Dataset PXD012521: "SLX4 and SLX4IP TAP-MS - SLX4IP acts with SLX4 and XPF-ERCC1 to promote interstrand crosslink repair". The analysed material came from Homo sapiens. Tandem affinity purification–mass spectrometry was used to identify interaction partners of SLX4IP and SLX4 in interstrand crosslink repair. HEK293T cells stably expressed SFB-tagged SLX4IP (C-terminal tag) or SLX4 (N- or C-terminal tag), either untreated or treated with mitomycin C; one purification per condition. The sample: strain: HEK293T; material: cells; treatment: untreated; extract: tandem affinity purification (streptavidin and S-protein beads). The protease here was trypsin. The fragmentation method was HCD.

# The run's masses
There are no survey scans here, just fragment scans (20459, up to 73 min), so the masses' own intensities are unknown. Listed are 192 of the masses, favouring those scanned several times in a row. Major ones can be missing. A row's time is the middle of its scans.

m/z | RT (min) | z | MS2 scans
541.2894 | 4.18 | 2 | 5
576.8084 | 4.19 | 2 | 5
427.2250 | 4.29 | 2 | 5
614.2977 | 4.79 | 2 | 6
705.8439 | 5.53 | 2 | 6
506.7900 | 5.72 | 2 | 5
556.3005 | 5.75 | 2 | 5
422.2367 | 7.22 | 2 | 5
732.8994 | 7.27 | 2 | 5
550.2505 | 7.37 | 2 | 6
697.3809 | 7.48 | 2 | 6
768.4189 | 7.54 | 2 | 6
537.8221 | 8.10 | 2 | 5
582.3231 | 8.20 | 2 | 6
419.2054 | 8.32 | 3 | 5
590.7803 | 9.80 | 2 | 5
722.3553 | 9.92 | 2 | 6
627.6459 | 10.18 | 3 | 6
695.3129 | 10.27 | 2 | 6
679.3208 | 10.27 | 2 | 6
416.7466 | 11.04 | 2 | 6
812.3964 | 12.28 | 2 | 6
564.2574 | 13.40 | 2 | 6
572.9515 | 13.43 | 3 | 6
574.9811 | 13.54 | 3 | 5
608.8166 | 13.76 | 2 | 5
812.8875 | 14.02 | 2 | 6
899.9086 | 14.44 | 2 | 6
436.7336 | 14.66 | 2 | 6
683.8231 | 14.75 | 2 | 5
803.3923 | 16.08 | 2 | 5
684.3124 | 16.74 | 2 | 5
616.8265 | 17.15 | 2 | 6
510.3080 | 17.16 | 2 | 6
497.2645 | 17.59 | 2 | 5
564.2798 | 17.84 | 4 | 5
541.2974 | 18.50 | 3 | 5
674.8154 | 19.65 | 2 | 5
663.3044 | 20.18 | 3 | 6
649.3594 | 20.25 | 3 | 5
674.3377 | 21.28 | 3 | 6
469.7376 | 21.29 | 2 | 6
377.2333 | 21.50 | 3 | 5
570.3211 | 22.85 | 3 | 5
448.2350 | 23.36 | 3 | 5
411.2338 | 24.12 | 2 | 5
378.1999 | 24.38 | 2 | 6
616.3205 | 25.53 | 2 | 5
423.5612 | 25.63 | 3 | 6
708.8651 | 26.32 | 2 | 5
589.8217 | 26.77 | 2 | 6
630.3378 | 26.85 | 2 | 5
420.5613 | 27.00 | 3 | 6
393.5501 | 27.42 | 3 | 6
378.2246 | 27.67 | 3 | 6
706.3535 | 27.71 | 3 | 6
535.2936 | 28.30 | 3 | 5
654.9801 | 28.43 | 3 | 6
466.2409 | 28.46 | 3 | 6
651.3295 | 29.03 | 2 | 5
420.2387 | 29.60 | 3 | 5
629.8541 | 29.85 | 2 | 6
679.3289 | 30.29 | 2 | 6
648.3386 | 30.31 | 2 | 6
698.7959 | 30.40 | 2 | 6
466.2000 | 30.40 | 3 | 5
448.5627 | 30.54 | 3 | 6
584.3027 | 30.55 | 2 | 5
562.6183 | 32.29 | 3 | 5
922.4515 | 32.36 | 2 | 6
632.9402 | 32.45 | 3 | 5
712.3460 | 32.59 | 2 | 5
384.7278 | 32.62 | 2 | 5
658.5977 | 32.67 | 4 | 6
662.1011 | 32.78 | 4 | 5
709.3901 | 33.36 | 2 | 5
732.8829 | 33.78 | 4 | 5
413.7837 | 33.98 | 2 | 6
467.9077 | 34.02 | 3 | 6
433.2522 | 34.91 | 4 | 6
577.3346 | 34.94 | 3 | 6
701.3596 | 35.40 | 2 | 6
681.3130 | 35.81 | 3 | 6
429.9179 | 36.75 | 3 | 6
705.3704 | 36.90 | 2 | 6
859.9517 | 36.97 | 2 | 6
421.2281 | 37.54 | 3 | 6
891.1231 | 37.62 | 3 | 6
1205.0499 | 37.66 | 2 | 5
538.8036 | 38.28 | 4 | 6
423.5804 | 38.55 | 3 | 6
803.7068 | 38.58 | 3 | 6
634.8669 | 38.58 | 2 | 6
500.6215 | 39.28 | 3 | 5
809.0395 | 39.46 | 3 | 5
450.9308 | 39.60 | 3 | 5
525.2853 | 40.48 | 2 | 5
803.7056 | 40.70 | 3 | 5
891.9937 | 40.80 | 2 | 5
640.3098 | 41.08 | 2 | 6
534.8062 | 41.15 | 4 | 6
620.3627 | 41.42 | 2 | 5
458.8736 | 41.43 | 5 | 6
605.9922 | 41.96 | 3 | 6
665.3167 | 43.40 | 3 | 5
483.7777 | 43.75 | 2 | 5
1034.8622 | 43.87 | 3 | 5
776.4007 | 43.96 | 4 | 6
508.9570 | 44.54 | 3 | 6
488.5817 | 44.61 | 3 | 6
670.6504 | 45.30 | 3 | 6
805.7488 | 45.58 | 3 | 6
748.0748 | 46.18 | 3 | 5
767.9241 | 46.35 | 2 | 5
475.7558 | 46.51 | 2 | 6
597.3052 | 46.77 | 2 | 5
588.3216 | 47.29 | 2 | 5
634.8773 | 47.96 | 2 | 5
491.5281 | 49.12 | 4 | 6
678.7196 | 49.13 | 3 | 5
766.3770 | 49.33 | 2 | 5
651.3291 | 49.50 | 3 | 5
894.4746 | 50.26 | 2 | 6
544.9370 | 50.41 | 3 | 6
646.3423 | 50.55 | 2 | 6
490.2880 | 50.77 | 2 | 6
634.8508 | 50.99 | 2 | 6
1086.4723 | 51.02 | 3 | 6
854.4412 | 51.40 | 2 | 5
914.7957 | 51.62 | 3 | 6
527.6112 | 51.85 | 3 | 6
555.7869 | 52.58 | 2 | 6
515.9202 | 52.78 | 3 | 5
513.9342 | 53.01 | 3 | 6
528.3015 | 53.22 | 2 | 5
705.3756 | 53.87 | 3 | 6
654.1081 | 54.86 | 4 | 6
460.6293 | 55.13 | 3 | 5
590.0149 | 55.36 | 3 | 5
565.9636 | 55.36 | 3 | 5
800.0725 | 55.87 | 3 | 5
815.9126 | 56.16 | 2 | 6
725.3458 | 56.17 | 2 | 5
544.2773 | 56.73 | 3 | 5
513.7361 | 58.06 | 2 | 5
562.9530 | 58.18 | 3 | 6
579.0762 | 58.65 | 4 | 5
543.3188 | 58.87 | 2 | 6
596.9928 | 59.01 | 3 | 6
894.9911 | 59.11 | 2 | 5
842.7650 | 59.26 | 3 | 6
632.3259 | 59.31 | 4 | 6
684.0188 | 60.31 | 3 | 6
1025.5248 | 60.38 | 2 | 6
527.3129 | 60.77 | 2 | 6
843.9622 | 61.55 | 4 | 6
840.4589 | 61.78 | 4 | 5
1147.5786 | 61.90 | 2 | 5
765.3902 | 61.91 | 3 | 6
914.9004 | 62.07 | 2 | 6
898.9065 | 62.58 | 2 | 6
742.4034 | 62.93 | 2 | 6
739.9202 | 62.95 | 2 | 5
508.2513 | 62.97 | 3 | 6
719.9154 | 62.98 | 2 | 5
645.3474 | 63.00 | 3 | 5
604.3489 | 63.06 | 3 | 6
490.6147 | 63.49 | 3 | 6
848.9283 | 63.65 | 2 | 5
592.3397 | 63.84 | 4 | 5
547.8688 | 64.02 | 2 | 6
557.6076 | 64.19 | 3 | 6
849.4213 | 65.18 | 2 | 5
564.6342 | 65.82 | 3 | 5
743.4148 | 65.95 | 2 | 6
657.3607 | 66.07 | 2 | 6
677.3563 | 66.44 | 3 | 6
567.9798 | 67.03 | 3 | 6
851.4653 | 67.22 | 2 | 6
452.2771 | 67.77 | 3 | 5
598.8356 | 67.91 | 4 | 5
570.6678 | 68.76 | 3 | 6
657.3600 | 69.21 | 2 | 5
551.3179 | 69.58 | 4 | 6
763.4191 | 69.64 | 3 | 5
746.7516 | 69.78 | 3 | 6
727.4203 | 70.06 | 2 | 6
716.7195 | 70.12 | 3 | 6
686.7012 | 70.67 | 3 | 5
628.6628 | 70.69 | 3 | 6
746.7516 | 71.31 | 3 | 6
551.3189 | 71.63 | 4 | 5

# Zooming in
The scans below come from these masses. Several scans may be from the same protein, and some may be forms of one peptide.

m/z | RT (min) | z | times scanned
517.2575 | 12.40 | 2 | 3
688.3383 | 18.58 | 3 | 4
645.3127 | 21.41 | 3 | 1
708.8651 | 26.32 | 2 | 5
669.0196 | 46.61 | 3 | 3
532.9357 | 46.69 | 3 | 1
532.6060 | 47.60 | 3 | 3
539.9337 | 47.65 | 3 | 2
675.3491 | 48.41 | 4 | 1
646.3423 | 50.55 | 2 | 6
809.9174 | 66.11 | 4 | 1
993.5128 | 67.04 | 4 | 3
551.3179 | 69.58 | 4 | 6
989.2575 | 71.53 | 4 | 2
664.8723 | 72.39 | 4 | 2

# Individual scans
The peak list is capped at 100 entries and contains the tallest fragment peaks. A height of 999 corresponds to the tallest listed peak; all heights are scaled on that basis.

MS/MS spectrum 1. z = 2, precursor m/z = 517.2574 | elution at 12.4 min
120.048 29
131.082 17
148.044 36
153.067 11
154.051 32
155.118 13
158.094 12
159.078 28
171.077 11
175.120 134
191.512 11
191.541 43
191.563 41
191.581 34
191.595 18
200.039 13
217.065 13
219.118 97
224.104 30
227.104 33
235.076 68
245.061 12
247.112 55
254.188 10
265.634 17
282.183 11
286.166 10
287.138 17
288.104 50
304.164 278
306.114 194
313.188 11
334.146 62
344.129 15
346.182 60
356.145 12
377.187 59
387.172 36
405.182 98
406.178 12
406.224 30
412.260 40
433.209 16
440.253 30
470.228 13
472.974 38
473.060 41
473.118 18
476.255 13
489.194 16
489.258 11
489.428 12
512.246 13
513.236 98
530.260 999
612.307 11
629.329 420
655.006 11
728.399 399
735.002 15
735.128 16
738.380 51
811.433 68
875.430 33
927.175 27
Possible peptides:
#1 ASM(ox)VVPEER (confidence 99%)
Ions assigned:
| m/z | ion |
|---|---|
| 131.082 | a2 |
| 158.094 | y1-NH3 |
| 159.078 | b2 |
| 175.120 | y1 |
| 217.065 | internal SM(ox)-H2O |
| 219.118 | internal M(ox)V-CO |
| 227.104 | internal PE |
| 235.076 | internal SM(ox) |
| 247.112 | internal M(ox)V |
| 265.634 | y4^2+ |
| 287.138 | y2-NH3 |
| 288.104 | b3-H2O |
| 304.164 | y2 |
| 306.114 | b3 |
| 334.146 | internal SM(ox)V |
| 346.182 | internal M(ox)VV |
| 356.145 | internal PEE |
| 377.187 | a4 |
| 387.172 | b4-H2O |
| 405.182 | b4 |
| 433.209 | y3 |
| 440.253 | b5-CH4SO |
| 512.246 | y4-H2O |
| 513.236 | y4-NH3 |
| 530.260 | y4 |
| 612.307 | y5-NH3 |
| 629.329 | y5 |
| 728.399 | y6 |
| 811.433 | y7-CH4SO |
| 875.430 | y7 |

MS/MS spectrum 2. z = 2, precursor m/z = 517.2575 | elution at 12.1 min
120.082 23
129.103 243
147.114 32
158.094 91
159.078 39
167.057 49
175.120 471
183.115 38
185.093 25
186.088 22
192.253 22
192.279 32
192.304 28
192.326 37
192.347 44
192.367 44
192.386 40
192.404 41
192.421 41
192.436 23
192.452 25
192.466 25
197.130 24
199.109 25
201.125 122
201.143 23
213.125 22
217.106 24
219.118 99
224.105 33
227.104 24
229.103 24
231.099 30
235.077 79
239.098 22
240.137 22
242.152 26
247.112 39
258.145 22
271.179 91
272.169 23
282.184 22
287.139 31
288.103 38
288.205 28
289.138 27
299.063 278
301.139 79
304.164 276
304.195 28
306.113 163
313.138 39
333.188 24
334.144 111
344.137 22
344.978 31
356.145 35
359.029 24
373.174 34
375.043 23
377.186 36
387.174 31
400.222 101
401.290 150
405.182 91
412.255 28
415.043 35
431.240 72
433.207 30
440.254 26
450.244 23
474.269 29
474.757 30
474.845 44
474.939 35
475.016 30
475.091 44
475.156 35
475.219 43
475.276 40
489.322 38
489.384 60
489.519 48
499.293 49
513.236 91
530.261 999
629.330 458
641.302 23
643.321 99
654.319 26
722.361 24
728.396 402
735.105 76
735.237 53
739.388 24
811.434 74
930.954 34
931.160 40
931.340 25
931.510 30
The same precursor as scan 1 and at about the same time. The peaks in common include scan 1's b3, b4, y1, y2, y3, y4, y5 and y6.
Possible peptides:
#1 ASM(ox)VVPEER (confidence 99%)
Ions assigned:
| m/z | ion |
|---|---|
| 158.094 | y1-NH3 |
| 159.078 | b2 |
| 175.120 | y1 |
| 197.130 | internal VP |
| 199.109 | internal PE-CO |
| 219.118 | internal M(ox)V-CO |
| 227.104 | internal PE |
| 235.077 | internal SM(ox) |
| 247.112 | internal M(ox)V |
| 287.139 | y2-NH3 |
| 288.103 | b3-H2O |
| 304.164 | y2 |
| 306.113 | b3 |
| 334.144 | internal SM(ox)V |
| 356.145 | internal PEE |
| 377.186 | a4 |
| 387.174 | b4-H2O |
| 405.182 | b4 |
| 433.207 | y3 |
| 440.254 | b5-CH4SO |
| 513.236 | y4-NH3 |
| 530.261 | y4 |
| 629.330 | y5 |
| 728.396 | y6 |
| 811.434 | y7-CH4SO |

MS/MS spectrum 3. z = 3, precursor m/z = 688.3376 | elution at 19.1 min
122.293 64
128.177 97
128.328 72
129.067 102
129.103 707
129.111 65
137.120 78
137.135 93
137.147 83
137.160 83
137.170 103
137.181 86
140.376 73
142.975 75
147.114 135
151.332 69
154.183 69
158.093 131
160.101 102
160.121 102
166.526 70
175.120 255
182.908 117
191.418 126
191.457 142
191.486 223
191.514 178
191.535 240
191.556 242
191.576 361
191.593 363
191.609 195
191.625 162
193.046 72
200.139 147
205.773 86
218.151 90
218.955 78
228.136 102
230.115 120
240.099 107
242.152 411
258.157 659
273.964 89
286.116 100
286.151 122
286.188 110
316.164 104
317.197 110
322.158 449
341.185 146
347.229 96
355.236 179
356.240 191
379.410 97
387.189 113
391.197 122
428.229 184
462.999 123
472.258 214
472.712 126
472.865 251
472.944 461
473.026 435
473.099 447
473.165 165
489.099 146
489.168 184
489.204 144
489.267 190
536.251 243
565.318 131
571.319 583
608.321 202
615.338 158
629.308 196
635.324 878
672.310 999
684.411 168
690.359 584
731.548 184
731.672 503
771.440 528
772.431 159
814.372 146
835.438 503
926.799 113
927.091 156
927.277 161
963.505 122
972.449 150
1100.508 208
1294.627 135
Possible peptides:
#1 KAGGQEQN(deam)GTQQSIVVDM(ox)R (confidence 95%)
Ions assigned:
| m/z | ion |
|---|---|
| 158.093 | y1-NH3 |
| 175.120 | y1 |
| 200.139 | b2 |
| 258.157 | y2-CH4SO |
| 286.151 | b6^2+ |
| 322.158 | y2 |
| 472.258 | y4-CH4SO |
| 536.251 | y4 |
| 635.324 | y5 |
| 684.411 | y6-CH4SO |
| 771.440 | y7-CH4SO |
| 814.372 | b8 |
| 835.438 | y7 |
| 963.505 | y8 |
| 972.449 | b10 |
| 1100.508 | b11 |

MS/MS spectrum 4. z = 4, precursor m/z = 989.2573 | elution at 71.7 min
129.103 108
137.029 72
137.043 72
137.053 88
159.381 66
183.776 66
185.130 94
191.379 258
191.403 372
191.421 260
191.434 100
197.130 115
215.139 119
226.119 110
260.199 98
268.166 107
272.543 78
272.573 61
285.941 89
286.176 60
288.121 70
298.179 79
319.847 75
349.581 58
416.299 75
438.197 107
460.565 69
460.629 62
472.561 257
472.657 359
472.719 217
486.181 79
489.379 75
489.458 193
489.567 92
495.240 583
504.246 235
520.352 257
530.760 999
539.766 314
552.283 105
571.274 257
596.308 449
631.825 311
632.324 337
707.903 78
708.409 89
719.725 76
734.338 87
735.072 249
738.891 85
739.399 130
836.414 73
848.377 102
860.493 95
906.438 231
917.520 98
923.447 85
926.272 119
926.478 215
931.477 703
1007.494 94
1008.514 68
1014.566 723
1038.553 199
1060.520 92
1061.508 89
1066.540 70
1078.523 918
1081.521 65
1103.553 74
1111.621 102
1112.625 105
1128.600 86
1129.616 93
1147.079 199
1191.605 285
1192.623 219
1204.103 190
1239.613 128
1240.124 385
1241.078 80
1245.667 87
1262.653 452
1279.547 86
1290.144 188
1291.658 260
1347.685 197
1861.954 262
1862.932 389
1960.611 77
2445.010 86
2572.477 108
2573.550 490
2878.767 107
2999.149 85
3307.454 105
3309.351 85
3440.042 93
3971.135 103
Possible peptides:
#1 (pyro)-QSKPQPDAATALAITADSETLPESEKYNPGPQDFLLK (confidence 99%)
Ions assigned:
| m/z | ion |
|---|---|
| 129.103 | y1-H2O |
| 185.130 | internal AL |
| 197.130 | internal IT-H2O |
| 215.139 | internal IT |
| 226.119 | internal PQ |
| 260.199 | y2 |
| 268.166 | internal TAL-H2O |
| 286.176 | internal TAL |
| 288.121 | internal TAD |
| 495.240 | b10-H2O^2+ |
| 504.246 | b10^2+ |
| 520.352 | y4 |
| 530.760 | b11-H2O^2+ |
| 539.766 | b11^2+ |
| 552.283 | b5 |
| 571.274 | internal PESEK |
| 596.308 | b12^2+ |
| 631.825 | b13^2+ |
| 632.324 | b13^2+ isotope |
| 734.338 | internal PESEKY |
| 738.891 | b15^2+ |
| 739.399 | b15^2+ isotope |
| 860.493 | y7 |
| 906.438 | b9 |
| 917.520 | y8 |
| 931.477 | y16^2+ |
| 1007.494 | b10 |
| 1014.566 | y9 |
| 1038.553 | y18^2+ |
| 1060.520 | b11-H2O |
| 1061.508 | b11-NH3 |
| 1078.523 | b11 |
| 1128.600 | y10 |
| 1191.605 | b12 |
| 1204.103 | y21^2+ |
| 1239.613 | y22^2+ |
| 1262.653 | b13 |
| 1290.144 | y23^2+ |
| 1291.658 | y11 |
| 1861.954 | y16 |

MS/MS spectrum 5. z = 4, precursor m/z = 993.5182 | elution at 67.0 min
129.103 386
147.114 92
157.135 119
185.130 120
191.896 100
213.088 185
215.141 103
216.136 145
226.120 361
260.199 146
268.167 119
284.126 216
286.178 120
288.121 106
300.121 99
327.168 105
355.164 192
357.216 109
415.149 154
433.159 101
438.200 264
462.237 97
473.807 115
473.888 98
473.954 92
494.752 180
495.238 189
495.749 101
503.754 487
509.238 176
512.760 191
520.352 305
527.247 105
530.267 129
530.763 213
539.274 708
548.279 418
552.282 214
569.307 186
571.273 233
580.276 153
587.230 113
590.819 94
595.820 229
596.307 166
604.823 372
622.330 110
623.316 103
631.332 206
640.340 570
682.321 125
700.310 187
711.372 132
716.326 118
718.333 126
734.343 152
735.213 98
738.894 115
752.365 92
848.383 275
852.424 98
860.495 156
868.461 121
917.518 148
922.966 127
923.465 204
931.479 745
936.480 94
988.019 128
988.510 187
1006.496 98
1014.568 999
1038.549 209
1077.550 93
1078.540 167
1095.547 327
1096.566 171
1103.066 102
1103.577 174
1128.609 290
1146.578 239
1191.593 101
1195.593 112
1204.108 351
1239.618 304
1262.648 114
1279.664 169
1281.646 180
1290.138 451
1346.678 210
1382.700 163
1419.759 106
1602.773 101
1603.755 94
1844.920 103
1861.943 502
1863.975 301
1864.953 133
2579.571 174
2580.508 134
Compared with scan 4, the neutral mass is about 17.04 Da heavier. Shared peaks include scan 4's y9, y10, y16, y16^2+, y18^2+, y21^2+, y22^2+ and y23^2+. Shifted by that mass, divided by the ion's charge: scan 4's b9 to 923.465, b10^2+ to 512.760, b11 to 1095.547, b11^2+ to 548.279, b12^2+ to 604.823.
Possible peptides:
#1 QSKPQPDAATALAITADSETLPESEKYNPGPQDFLLK (confidence 99%)
Ions assigned:
| m/z | ion |
|---|---|
| 129.103 | y1-H2O |
| 147.114 | y1 |
| 157.135 | internal AL-CO |
| 185.130 | internal AL |
| 213.088 | internal PD |
| 215.141 | internal IT |
| 216.136 | internal SK |
| 226.120 | internal PQ |
| 260.199 | y2 |
| 268.167 | internal TAL-H2O |
| 284.126 | internal PDA |
| 286.178 | internal TAL |
| 288.121 | internal TAD |
| 327.168 | b3-NH3 |
| 355.164 | internal PDAA |
| 357.216 | internal ATAL |
| 433.159 | internal DSET |
| 438.200 | internal PQPD |
| 462.237 | b9^2+ |
| 503.754 | b10-H2O^2+ |
| 509.238 | internal PQPDA |
| 512.760 | b10^2+ |
| 520.352 | y4 |
| 527.247 | internal PDAATA |
| 539.274 | b11-H2O^2+ |
| 548.279 | b11^2+ |
| 552.282 | b5-NH3 |
| 569.307 | b5 |
| 571.273 | internal PESEK |
| 580.276 | internal PQPDAA |
| 595.820 | b12-H2O^2+ |
| 596.307 | b12-NH3^2+ |
| 604.823 | b12^2+ |
| 631.332 | b13-H2O^2+ |
| 640.340 | b13^2+ |
| 734.343 | internal PESEKY |
| 738.894 | b15-NH3^2+ |
| 852.424 | b8 |
| 860.495 | y7 |
| 917.518 | y8 |
| 922.966 | y16-NH3^2+ |
| 923.465 | b9 |
| 931.479 | y16^2+ |
| 988.019 | y17^2+ |
| 1006.496 | b10-H2O |
| 1014.568 | y9 |
| 1038.549 | y18^2+ |
| 1077.550 | b11-H2O |
| 1095.547 | b11 |
| 1103.066 | y19^2+ |
| 1103.577 | y19^2+ isotope |
| 1128.609 | y10 |
| 1146.578 | y20^2+ |
| 1195.593 | y21-NH3^2+ |
| 1204.108 | y21^2+ |
| 1239.618 | y22^2+ |
| 1262.648 | b13-NH3 |
| 1279.664 | b13 |
| 1281.646 | y36^3+ |
| 1290.138 | y23^2+ |
| 1346.678 | y24^2+ |
| 1419.759 | y12 |
| 1844.920 | y16-NH3 |
| 1861.943 | y16 |

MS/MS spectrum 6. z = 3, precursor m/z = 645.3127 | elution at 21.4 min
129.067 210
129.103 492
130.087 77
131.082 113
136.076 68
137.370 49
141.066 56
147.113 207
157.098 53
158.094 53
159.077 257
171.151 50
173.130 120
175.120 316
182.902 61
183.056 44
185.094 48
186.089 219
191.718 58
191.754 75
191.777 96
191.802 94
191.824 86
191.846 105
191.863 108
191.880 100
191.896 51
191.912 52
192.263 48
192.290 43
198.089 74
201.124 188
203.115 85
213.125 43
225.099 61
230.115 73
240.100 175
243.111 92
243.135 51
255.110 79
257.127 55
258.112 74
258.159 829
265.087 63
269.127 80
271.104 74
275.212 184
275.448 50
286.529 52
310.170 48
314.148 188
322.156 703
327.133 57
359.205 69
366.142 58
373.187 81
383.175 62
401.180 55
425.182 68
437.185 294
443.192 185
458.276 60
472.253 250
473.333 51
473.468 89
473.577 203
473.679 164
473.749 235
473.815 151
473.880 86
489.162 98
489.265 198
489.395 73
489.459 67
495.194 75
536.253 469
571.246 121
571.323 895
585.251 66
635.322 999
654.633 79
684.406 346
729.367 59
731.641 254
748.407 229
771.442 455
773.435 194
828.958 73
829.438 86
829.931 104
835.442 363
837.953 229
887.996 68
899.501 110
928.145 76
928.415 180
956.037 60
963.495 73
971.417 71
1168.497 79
Against scan 3, the neutral mass is about 129.07 Da lighter. The peaks in common include scan 3's y1, y2, y4, y5, y7 and y8. Moved by the same mass: that scan's b11 to 971.417 (b10 here).
Possible peptides:
#1 AGGQEQNGTQQSIVVDM(ox)R (confidence 99%)
Ions assigned:
| m/z | ion |
|---|---|
| 129.067 | b2 |
| 158.094 | a3 |
| 175.120 | y1 |
| 186.089 | b3 |
| 243.111 | internal GGQ |
| 258.159 | y2-CH4SO |
| 314.148 | b4 |
| 322.156 | y2 |
| 373.187 | y3-CH4SO |
| 401.180 | internal QNGT |
| 425.182 | b5-H2O |
| 437.185 | y3 |
| 443.192 | b5 |
| 472.253 | y4-CH4SO |
| 536.253 | y4 |
| 571.246 | b6 |
| 571.323 | y5-CH4SO |
| 635.322 | y5 |
| 684.406 | y6-CH4SO |
| 748.407 | y6 |
| 771.442 | y7-CH4SO |
| 835.442 | y7 |
| 899.501 | y8-CH4SO |
| 963.495 | y8 |
| 971.417 | b10 |
| 1168.497 | b12-H2O |

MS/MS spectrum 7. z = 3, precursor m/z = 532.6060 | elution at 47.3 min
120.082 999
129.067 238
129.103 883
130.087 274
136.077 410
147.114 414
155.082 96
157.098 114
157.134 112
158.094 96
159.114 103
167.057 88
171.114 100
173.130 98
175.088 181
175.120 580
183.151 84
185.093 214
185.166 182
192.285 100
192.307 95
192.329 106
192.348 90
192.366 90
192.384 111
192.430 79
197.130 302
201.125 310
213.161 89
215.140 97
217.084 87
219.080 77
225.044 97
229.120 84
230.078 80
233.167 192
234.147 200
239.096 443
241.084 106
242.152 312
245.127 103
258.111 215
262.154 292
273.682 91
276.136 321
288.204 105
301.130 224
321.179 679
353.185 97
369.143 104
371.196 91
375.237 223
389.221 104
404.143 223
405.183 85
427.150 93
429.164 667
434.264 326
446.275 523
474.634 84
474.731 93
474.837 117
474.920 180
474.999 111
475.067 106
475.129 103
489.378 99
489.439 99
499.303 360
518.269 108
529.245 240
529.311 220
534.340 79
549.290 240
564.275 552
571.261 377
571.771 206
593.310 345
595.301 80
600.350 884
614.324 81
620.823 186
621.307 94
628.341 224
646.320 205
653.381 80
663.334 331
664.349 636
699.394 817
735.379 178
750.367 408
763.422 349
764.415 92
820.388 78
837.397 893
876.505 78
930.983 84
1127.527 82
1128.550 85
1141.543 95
Possible peptides:
#1 GALFQEISSNDISSK (confidence 99%)
Ions assigned:
| m/z | ion |
|---|---|
| 120.082 | immonium F |
| 129.067 | b2 |
| 129.103 | y1-H2O |
| 130.087 | y1-NH3 |
| 147.114 | y1 |
| 234.147 | y2 |
| 242.152 | b3 |
| 321.179 | y3 |
| 353.185 | internal QEI-H2O |
| 371.196 | internal QEI |
| 389.221 | b4 |
| 404.143 | internal SSND |
| 405.183 | internal FQE |
| 434.264 | y4 |
| 549.290 | y5 |
| 646.320 | b6 |
| 663.334 | y6 |
| 750.367 | y7 |
| 837.397 | y8 |

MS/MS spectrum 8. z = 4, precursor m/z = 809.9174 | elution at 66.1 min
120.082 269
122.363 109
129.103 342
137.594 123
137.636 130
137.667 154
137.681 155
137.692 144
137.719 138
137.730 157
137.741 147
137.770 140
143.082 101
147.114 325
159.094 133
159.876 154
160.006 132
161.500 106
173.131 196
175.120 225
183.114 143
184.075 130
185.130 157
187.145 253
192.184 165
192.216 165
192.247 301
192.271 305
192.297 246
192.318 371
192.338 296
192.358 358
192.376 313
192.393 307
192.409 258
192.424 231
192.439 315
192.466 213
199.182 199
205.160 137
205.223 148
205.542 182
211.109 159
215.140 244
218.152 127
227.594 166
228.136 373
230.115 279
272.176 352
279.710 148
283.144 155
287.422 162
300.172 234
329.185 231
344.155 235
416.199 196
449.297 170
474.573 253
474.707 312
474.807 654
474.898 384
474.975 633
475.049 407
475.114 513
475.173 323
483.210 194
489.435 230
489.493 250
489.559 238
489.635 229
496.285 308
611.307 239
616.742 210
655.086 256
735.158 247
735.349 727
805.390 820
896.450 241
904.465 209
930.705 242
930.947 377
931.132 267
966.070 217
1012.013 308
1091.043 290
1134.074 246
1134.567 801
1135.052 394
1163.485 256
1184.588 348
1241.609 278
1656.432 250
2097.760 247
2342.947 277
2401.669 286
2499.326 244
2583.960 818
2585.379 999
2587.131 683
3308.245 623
Possible peptides: unassigned

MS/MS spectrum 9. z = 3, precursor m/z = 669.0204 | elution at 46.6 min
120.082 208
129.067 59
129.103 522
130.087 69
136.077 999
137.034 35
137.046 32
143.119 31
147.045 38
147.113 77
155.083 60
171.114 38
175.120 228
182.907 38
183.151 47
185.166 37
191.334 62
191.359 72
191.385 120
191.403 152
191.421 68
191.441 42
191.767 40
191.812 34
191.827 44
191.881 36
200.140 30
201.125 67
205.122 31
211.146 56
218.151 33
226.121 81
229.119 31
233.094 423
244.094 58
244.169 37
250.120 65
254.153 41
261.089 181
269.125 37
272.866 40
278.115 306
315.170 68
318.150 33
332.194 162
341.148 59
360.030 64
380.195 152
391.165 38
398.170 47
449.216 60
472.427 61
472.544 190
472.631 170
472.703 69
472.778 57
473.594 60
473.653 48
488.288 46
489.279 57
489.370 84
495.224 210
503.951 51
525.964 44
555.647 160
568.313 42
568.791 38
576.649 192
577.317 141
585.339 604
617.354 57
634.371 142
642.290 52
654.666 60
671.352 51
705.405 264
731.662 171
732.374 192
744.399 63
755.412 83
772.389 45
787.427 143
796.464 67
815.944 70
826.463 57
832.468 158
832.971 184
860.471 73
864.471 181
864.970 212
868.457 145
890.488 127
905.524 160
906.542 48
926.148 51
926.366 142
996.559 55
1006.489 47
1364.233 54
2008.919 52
Possible peptides:
#1 YNPGPQDFLLKM(ox)PGVNAK (confidence 99%)
Ions assigned:
| m/z | ion |
|---|---|
| 120.082 | immonium F |
| 129.103 | y1-H2O |
| 130.087 | y1-NH3 |
| 136.077 | immonium Y |
| 147.113 | y1 |
| 200.140 | y2-H2O |
| 201.125 | y2-NH3 |
| 218.151 | y2 |
| 250.120 | a2 |
| 254.153 | internal PGV |
| 261.089 | b2-NH3 |
| 269.125 | internal NPG |
| 278.115 | b2 |
| 315.170 | y3-NH3 |
| 332.194 | y3 |
| 341.148 | internal PQD |
| 380.195 | internal PGPQ |
| 391.165 | internal QDF |
| 398.170 | internal GPQD |
| 488.288 | y5 |
| 495.224 | internal PGPQD |
| 568.313 | y6-NH3 |
| 576.649 | y16^3+ |
| 585.339 | y6 |
| 617.354 | y11^2+ |
| 642.290 | internal PGPQDF |
| 732.374 | y7 |
| 787.427 | y14^2+ |
| 815.944 | y15^2+ |
| 832.468 | y16-CH4SO^2+ |
| 832.971 | y16-CH4SO^2+ isotope |
| 860.471 | y8 |
| 864.471 | y16^2+ |
| 864.970 | y16^2+ isotope |

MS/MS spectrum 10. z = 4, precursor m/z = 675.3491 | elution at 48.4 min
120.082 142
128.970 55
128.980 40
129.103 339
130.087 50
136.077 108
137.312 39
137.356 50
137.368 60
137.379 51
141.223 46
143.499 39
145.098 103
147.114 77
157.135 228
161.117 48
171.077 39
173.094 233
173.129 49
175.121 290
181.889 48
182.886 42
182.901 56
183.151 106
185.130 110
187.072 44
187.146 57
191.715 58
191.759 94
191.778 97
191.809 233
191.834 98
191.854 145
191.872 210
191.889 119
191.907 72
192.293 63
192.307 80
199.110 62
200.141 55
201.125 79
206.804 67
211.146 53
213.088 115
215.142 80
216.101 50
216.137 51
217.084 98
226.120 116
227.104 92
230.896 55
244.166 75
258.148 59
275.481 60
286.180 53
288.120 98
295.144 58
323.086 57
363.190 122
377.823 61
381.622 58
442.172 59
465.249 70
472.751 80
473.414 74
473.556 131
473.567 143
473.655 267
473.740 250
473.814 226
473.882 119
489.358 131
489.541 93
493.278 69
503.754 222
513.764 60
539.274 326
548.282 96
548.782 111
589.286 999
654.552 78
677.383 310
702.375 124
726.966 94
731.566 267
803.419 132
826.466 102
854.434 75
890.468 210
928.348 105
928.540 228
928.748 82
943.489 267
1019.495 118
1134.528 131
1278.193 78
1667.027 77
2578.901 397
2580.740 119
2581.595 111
Against scan 5, the neutral mass is about 1272.68 Da lighter. The peaks in common include scan 5's b11^2+ and y1. Moved by the same mass, divided by the ion's charge: scan 5's y16^2+ to 295.144 (y5^2+ here).
Possible peptides:
#1 QSKPQPDAATALAITADSETLPESEK (confidence 90%)
Ions assigned:
| m/z | ion |
|---|---|
| 129.103 | y1-H2O |
| 130.087 | y1-NH3 |
| 147.114 | y1 |
| 173.094 | y3-H2O^2+ |
| 216.101 | b2 |
| 258.148 | y2-H2O |
| 286.180 | internal TAL |
| 288.120 | internal TAD |
| 295.144 | y5^2+ |
| 363.190 | y3 |
| 503.754 | b10-H2O^2+ |
| 539.274 | b11-H2O^2+ |
| 548.282 | b11^2+ |
| 548.782 | b11^2+ isotope |
| 589.286 | y5 |
| 702.375 | y6 |
| 803.419 | y7 |
| 1019.495 | y9 |
| 1134.528 | y10 |

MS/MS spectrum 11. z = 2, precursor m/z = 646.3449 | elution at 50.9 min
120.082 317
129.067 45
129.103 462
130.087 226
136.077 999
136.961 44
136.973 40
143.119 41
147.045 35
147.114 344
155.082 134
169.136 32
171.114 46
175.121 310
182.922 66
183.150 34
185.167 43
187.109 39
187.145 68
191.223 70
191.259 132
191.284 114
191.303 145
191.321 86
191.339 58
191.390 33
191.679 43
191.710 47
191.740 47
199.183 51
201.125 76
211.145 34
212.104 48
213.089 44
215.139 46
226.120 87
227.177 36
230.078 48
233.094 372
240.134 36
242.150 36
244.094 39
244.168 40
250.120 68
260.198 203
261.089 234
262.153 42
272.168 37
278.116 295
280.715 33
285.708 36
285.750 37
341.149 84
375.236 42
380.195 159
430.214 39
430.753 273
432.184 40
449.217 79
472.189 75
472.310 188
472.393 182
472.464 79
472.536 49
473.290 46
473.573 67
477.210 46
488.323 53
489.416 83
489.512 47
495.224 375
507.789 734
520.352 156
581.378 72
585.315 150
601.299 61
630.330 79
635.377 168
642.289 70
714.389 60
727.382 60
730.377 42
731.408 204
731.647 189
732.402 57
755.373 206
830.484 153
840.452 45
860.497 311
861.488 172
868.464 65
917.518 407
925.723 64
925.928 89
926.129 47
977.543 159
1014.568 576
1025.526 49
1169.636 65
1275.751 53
Compared with scan 5, this peptide measures about 2679.37 Da lighter. Recurring here: that scan's y1, y2, y4, y7, y8 and y9.
Possible peptides:
#1 YNPGPQDFLLK (confidence 99%)
Ions assigned:
| m/z | ion |
|---|---|
| 120.082 | immonium F |
| 129.103 | y1-H2O |
| 130.087 | y1-NH3 |
| 136.077 | immonium Y |
| 147.114 | y1 |
| 155.082 | internal PG |
| 199.183 | internal LL-CO |
| 212.104 | internal NP |
| 226.120 | internal PQ |
| 227.177 | internal LL |
| 244.094 | internal QD |
| 250.120 | a2 |
| 260.198 | y2 |
| 261.089 | b2-NH3 |
| 278.116 | b2 |
| 341.149 | internal PQD |
| 380.195 | internal PGPQ |
| 430.753 | y7^2+ |
| 432.184 | b4 |
| 495.224 | internal PGPQD |
| 507.789 | y9^2+ |
| 520.352 | y4 |
| 601.299 | internal PQDFL |
| 635.377 | y5 |
| 642.289 | internal PGPQDF |
| 714.389 | internal PQDFLL |
| 860.497 | y7 |
| 917.518 | y8 |
| 1014.568 | y9 |

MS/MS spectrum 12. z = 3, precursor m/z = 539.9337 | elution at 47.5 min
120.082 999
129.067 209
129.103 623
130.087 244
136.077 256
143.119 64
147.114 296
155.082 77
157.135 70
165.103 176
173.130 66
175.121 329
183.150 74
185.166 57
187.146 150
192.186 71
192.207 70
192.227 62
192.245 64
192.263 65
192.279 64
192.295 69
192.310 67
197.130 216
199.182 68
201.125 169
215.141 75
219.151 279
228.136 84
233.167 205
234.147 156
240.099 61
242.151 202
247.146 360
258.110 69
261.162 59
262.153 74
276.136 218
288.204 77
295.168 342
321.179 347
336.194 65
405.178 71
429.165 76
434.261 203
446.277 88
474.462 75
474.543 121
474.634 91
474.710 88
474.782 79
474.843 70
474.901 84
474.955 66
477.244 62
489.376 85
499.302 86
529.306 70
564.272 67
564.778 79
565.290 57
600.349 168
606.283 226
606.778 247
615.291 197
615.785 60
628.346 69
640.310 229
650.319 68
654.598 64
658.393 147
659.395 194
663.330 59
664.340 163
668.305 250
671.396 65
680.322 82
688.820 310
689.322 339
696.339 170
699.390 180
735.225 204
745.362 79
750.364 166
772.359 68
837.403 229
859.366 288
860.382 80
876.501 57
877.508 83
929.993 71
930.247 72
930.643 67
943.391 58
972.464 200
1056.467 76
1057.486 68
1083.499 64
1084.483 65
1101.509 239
Against scan 7, this peptide measures about 21.98 Da heavier. Recurring here: scan 7's b3, y1, y2, y3, y4, y6, y7 and y8. Shifted by that mass: that scan's b6 to 668.305.
Possible peptides:
#1 GALFQEISSNDISSK with a sodium ion in place of a proton (+21.982 Da); the site is not settled (confidence 90%)
Ions assigned:
| m/z | ion |
|---|---|
| 120.082 | immonium F |
| 129.067 | b2 |
| 129.103 | y1-H2O |
| 130.087 | y1-NH3 |
| 147.114 | y1 |
| 234.147 | y2 |
| 242.151 | b3 |
| 321.179 | y3 |
| 434.261 | y4 |
| 606.283 | y11-H2O^2+ |
| 606.778 | y11-NH3^2+ |
| 615.291 | y11^2+ |
| 640.310 | a6 |
| 663.330 | y6 |
| 668.305 | b6 |
| 688.820 | y12^2+ |
| 689.322 | y12^2+ isotope |
| 745.362 | y13^2+ |
| 750.364 | y7 |
| 772.359 | y14-NH3^2+ |
| 837.403 | y8 |
| 1083.499 | y10-H2O |
| 1084.483 | y10-NH3 |
| 1101.509 | y10 |

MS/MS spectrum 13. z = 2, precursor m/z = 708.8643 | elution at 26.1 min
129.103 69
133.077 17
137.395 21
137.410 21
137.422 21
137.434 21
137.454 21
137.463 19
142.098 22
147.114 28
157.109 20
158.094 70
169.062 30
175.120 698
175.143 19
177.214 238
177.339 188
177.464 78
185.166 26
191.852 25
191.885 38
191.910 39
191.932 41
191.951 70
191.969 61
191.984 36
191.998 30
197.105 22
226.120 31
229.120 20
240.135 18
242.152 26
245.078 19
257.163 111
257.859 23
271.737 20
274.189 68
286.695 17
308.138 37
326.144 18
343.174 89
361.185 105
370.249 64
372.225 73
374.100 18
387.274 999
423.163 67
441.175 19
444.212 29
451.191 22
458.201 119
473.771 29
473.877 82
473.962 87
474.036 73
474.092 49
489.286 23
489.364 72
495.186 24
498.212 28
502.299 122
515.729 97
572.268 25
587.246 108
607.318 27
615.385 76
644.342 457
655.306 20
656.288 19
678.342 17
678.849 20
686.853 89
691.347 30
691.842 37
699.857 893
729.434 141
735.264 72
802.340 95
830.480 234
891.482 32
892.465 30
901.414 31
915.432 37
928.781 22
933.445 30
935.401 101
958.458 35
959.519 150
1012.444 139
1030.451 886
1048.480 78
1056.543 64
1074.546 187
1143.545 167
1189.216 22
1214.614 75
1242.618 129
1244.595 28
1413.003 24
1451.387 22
Possible peptides:
#1 EGRDETNLDLVR (confidence 99%)
Ions assigned:
| m/z | ion |
|---|---|
| 157.109 | y1-H2O |
| 158.094 | y1-NH3 |
| 169.062 | b2-H2O |
| 175.120 | y1 |
| 229.120 | internal LD |
| 245.078 | internal DE |
| 257.163 | y2-NH3 |
| 274.189 | y2 |
| 326.144 | b3-NH3 |
| 343.174 | b3 |
| 370.249 | y3-NH3 |
| 387.274 | y3 |
| 441.175 | b4-NH3 |
| 444.212 | internal TNLD |
| 458.201 | b4 |
| 502.299 | y4 |
| 515.729 | b9^2+ |
| 572.268 | b10^2+ |
| 587.246 | b5 |
| 607.318 | y10-NH3^2+ |
| 615.385 | y5 |
| 644.342 | y11^2+ |
| 699.857 | prec-H2O^2+ |
| 729.434 | y6 |
| 802.340 | b7 |
| 830.480 | y7 |
| 915.432 | b8 |
| 959.519 | y8 |
| 1012.444 | b9-H2O |
| 1030.451 | b9 |
| 1056.543 | y9-H2O |
| 1074.546 | y9 |
| 1143.545 | b10 |
| 1214.614 | a11 |
| 1242.618 | b11 |

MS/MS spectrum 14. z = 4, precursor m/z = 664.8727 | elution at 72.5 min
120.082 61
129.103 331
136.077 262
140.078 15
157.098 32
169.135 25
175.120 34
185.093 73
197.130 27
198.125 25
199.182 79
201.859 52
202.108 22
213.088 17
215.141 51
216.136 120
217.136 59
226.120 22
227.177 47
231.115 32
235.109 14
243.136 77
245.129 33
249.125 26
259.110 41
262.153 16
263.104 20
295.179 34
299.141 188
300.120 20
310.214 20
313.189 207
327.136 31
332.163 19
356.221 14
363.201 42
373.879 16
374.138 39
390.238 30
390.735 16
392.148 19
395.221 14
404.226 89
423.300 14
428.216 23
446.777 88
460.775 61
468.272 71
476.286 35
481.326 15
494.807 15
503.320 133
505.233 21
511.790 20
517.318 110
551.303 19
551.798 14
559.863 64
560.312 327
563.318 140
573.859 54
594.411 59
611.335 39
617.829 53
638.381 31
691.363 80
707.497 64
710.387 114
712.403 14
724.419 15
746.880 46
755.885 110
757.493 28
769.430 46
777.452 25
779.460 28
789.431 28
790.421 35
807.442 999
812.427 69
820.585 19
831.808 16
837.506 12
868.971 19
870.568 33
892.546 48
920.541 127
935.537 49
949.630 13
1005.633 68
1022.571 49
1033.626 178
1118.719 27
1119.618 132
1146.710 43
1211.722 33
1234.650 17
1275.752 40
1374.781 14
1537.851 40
Possible peptides:
#1 YYKRPVLLIEFDPSKPFSLTSR (confidence 99%)
Ions assigned:
| m/z | ion |
|---|---|
| 120.082 | immonium F |
| 136.077 | immonium Y |
| 157.098 | internal PS-CO |
| 169.135 | internal PV-CO |
| 175.120 | y1 |
| 185.093 | internal PS |
| 197.130 | internal PV |
| 198.125 | internal SK-H2O |
| 199.182 | internal LL-CO |
| 213.088 | internal DP |
| 215.141 | internal LT |
| 216.136 | internal SK |
| 227.177 | internal LL |
| 235.109 | internal FS |
| 243.136 | internal IE |
| 245.129 | y2-NH3 |
| 262.153 | y2 |
| 263.104 | internal FD |
| 295.179 | internal PSK-H2O |
| 299.141 | a2 |
| 300.120 | internal DPS |
| 310.214 | internal PVL |
| 313.189 | internal PSK |
| 327.136 | b2 |
| 332.163 | internal PFS |
| 356.221 | internal LIE |
| 363.201 | y3 |
| 373.879 | y10^3+ |
| 374.138 | internal EFD-H2O |
| 392.148 | internal EFD |
| 423.300 | internal PVLL |
| 428.216 | internal DPSK |
| 460.775 | b7^2+ |
| 468.272 | y8^2+ |
| 476.286 | y4 |
| 481.326 | internal KRPV |
| 505.233 | internal IEFD |
| 511.790 | y9^2+ |
| 517.318 | b8^2+ |
| 551.798 | y10-NH3^2+ |
| 560.312 | y10^2+ |
| 563.318 | y5 |
| 573.859 | b9^2+ |
| 611.335 | b4 |
| 617.829 | y11^2+ |
| 638.381 | b10^2+ |
| 691.363 | y12^2+ |
| 710.387 | y6 |
| 746.880 | y13-H2O^2+ |
| 755.885 | y13^2+ |
| 769.430 | b12^2+ |
| 777.452 | y20^3+ |
| 812.427 | y14^2+ |
| 831.808 | y21^3+ |
| 868.971 | y15^2+ |
| 892.546 | a7 |
| 920.541 | b7 |
| 935.537 | y8 |
| 1005.633 | a8 |
| 1022.571 | y9 |
| 1033.626 | b8 |
| 1118.719 | a9 |
| 1119.618 | y10 |
| 1146.710 | b9 |
| 1234.650 | y11 |
| 1275.752 | b10 |
| 1537.851 | b12 |

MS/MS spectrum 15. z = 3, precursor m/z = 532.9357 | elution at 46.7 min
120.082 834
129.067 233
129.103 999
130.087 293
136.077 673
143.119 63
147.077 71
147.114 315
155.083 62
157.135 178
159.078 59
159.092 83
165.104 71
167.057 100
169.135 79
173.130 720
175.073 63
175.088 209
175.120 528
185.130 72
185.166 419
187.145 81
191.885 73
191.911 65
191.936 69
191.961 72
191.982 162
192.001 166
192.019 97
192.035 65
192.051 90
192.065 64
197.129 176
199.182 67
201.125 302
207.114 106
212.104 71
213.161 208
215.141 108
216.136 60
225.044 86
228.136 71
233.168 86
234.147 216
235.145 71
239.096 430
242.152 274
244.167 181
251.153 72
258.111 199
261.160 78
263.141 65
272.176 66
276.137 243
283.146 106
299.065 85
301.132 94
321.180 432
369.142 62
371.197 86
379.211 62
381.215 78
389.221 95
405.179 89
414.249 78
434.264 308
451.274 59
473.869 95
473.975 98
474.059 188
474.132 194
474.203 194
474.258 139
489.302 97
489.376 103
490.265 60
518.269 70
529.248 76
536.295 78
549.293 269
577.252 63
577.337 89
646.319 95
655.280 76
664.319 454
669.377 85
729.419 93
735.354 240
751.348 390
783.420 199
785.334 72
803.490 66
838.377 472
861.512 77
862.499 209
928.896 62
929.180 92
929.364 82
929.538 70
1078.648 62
Compared with scan 7, the neutral mass is about 0.99 Da heavier. Recurring here: that scan's b3, b4, b6, y1, y2, y3, y4 and y5. Shifted by that mass: scan 7's y6 to 664.319, y7 to 751.348, y8 to 838.377.
Possible peptides:
#1 GALFQEISSN(deam)DISSK (confidence 99%)
Ions assigned:
| m/z | ion |
|---|---|
| 120.082 | immonium F |
| 129.067 | b2 |
| 129.103 | y1-H2O |
| 130.087 | y1-NH3 |
| 147.114 | y1 |
| 216.136 | y2-H2O |
| 234.147 | y2 |
| 242.152 | b3 |
| 321.180 | y3 |
| 371.197 | internal QEI |
| 389.221 | b4 |
| 405.179 | internal FQE |
| 434.264 | y4 |
| 549.293 | y5 |
| 646.319 | b6 |
| 664.319 | y6 |
| 751.348 | y7 |
| 838.377 | y8 |

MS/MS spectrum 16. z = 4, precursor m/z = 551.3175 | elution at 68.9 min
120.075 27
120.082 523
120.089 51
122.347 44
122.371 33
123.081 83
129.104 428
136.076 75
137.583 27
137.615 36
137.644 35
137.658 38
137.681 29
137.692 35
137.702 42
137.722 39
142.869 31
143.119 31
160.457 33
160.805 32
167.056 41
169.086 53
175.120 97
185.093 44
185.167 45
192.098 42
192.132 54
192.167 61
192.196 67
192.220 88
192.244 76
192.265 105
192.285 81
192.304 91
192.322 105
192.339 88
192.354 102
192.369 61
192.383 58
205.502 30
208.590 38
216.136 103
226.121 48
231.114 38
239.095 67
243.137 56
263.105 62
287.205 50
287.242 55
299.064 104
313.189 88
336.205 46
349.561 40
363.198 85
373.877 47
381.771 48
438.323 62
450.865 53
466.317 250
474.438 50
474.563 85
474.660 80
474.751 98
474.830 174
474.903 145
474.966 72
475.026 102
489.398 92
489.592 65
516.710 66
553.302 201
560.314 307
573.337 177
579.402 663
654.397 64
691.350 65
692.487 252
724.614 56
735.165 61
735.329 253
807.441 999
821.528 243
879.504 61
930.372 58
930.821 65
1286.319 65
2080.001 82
Relative to scan 14, the neutral mass is about 454.22 Da lighter. Recurring here: that scan's y1, y3, y10^2+ and y10^3+. Moved by the same mass: scan 14's b7 to 466.317 (b4 here), b8 to 579.402 (b5 here), b9 to 692.487 (b6 here), b10 to 821.528 (b7 here).
Possible peptides:
#1 RPVLLIEFDPSKPFSLTSR (confidence 90%)
Ions assigned:
| m/z | ion |
|---|---|
| 120.082 | immonium F |
| 175.120 | y1 |
| 313.189 | internal PSK |
| 336.205 | b3-NH3 |
| 363.198 | y3 |
| 373.877 | y10^3+ |
| 438.323 | a4 |
| 466.317 | b4 |
| 560.314 | y10^2+ |
| 579.402 | b5 |
| 692.487 | b6 |
| 807.441 | y7 |
| 821.528 | b7 |

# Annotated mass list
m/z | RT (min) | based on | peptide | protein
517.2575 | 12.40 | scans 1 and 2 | ASM(ox)VVPEER | ERCC4
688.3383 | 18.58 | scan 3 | KAGGQEQN(deam)GTQQSIVVDM(ox)R | ERCC4
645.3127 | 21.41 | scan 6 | AGGQEQNGTQQSIVVDM(ox)R | ERCC4
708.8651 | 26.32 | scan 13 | EGRDETNLDLVR | ERCC4
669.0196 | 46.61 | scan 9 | YNPGPQDFLLKM(ox)PGVNAK | ERCC4
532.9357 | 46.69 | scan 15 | GALFQEISSN(deam)DISSK | ERCC4
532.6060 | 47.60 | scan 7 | GALFQEISSNDISSK | ERCC4
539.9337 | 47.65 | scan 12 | GALFQEISSNDISSK plus a sodium ion in place of a proton (+21.982 Da), site not determined | ERCC4
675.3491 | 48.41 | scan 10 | QSKPQPDAATALAITADSETLPESEK | ERCC4
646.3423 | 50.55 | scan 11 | YNPGPQDFLLK | ERCC4
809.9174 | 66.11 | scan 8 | unassigned | -
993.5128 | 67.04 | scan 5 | QSKPQPDAATALAITADSETLPESEKYNPGPQDFLLK | ERCC4
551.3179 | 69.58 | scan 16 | RPVLLIEFDPSKPFSLTSR | ERCC4
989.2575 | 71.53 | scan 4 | (pyro)-QSKPQPDAATALAITADSETLPESEKYNPGPQDFLLK | ERCC4
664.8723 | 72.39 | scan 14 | YYKRPVLLIEFDPSKPFSLTSR | ERCC4

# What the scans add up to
- Scans 1, 2, 3, 4, 5, 6, 7, 9, 10, 11, 12, 13, 14, 15 and 16: 11 peptides of DNA repair endonuclease XPF (ERCC4, Q92889). These scans cover residues 638-658, 671-689, 751-787 and 818-861 of its 916 residues.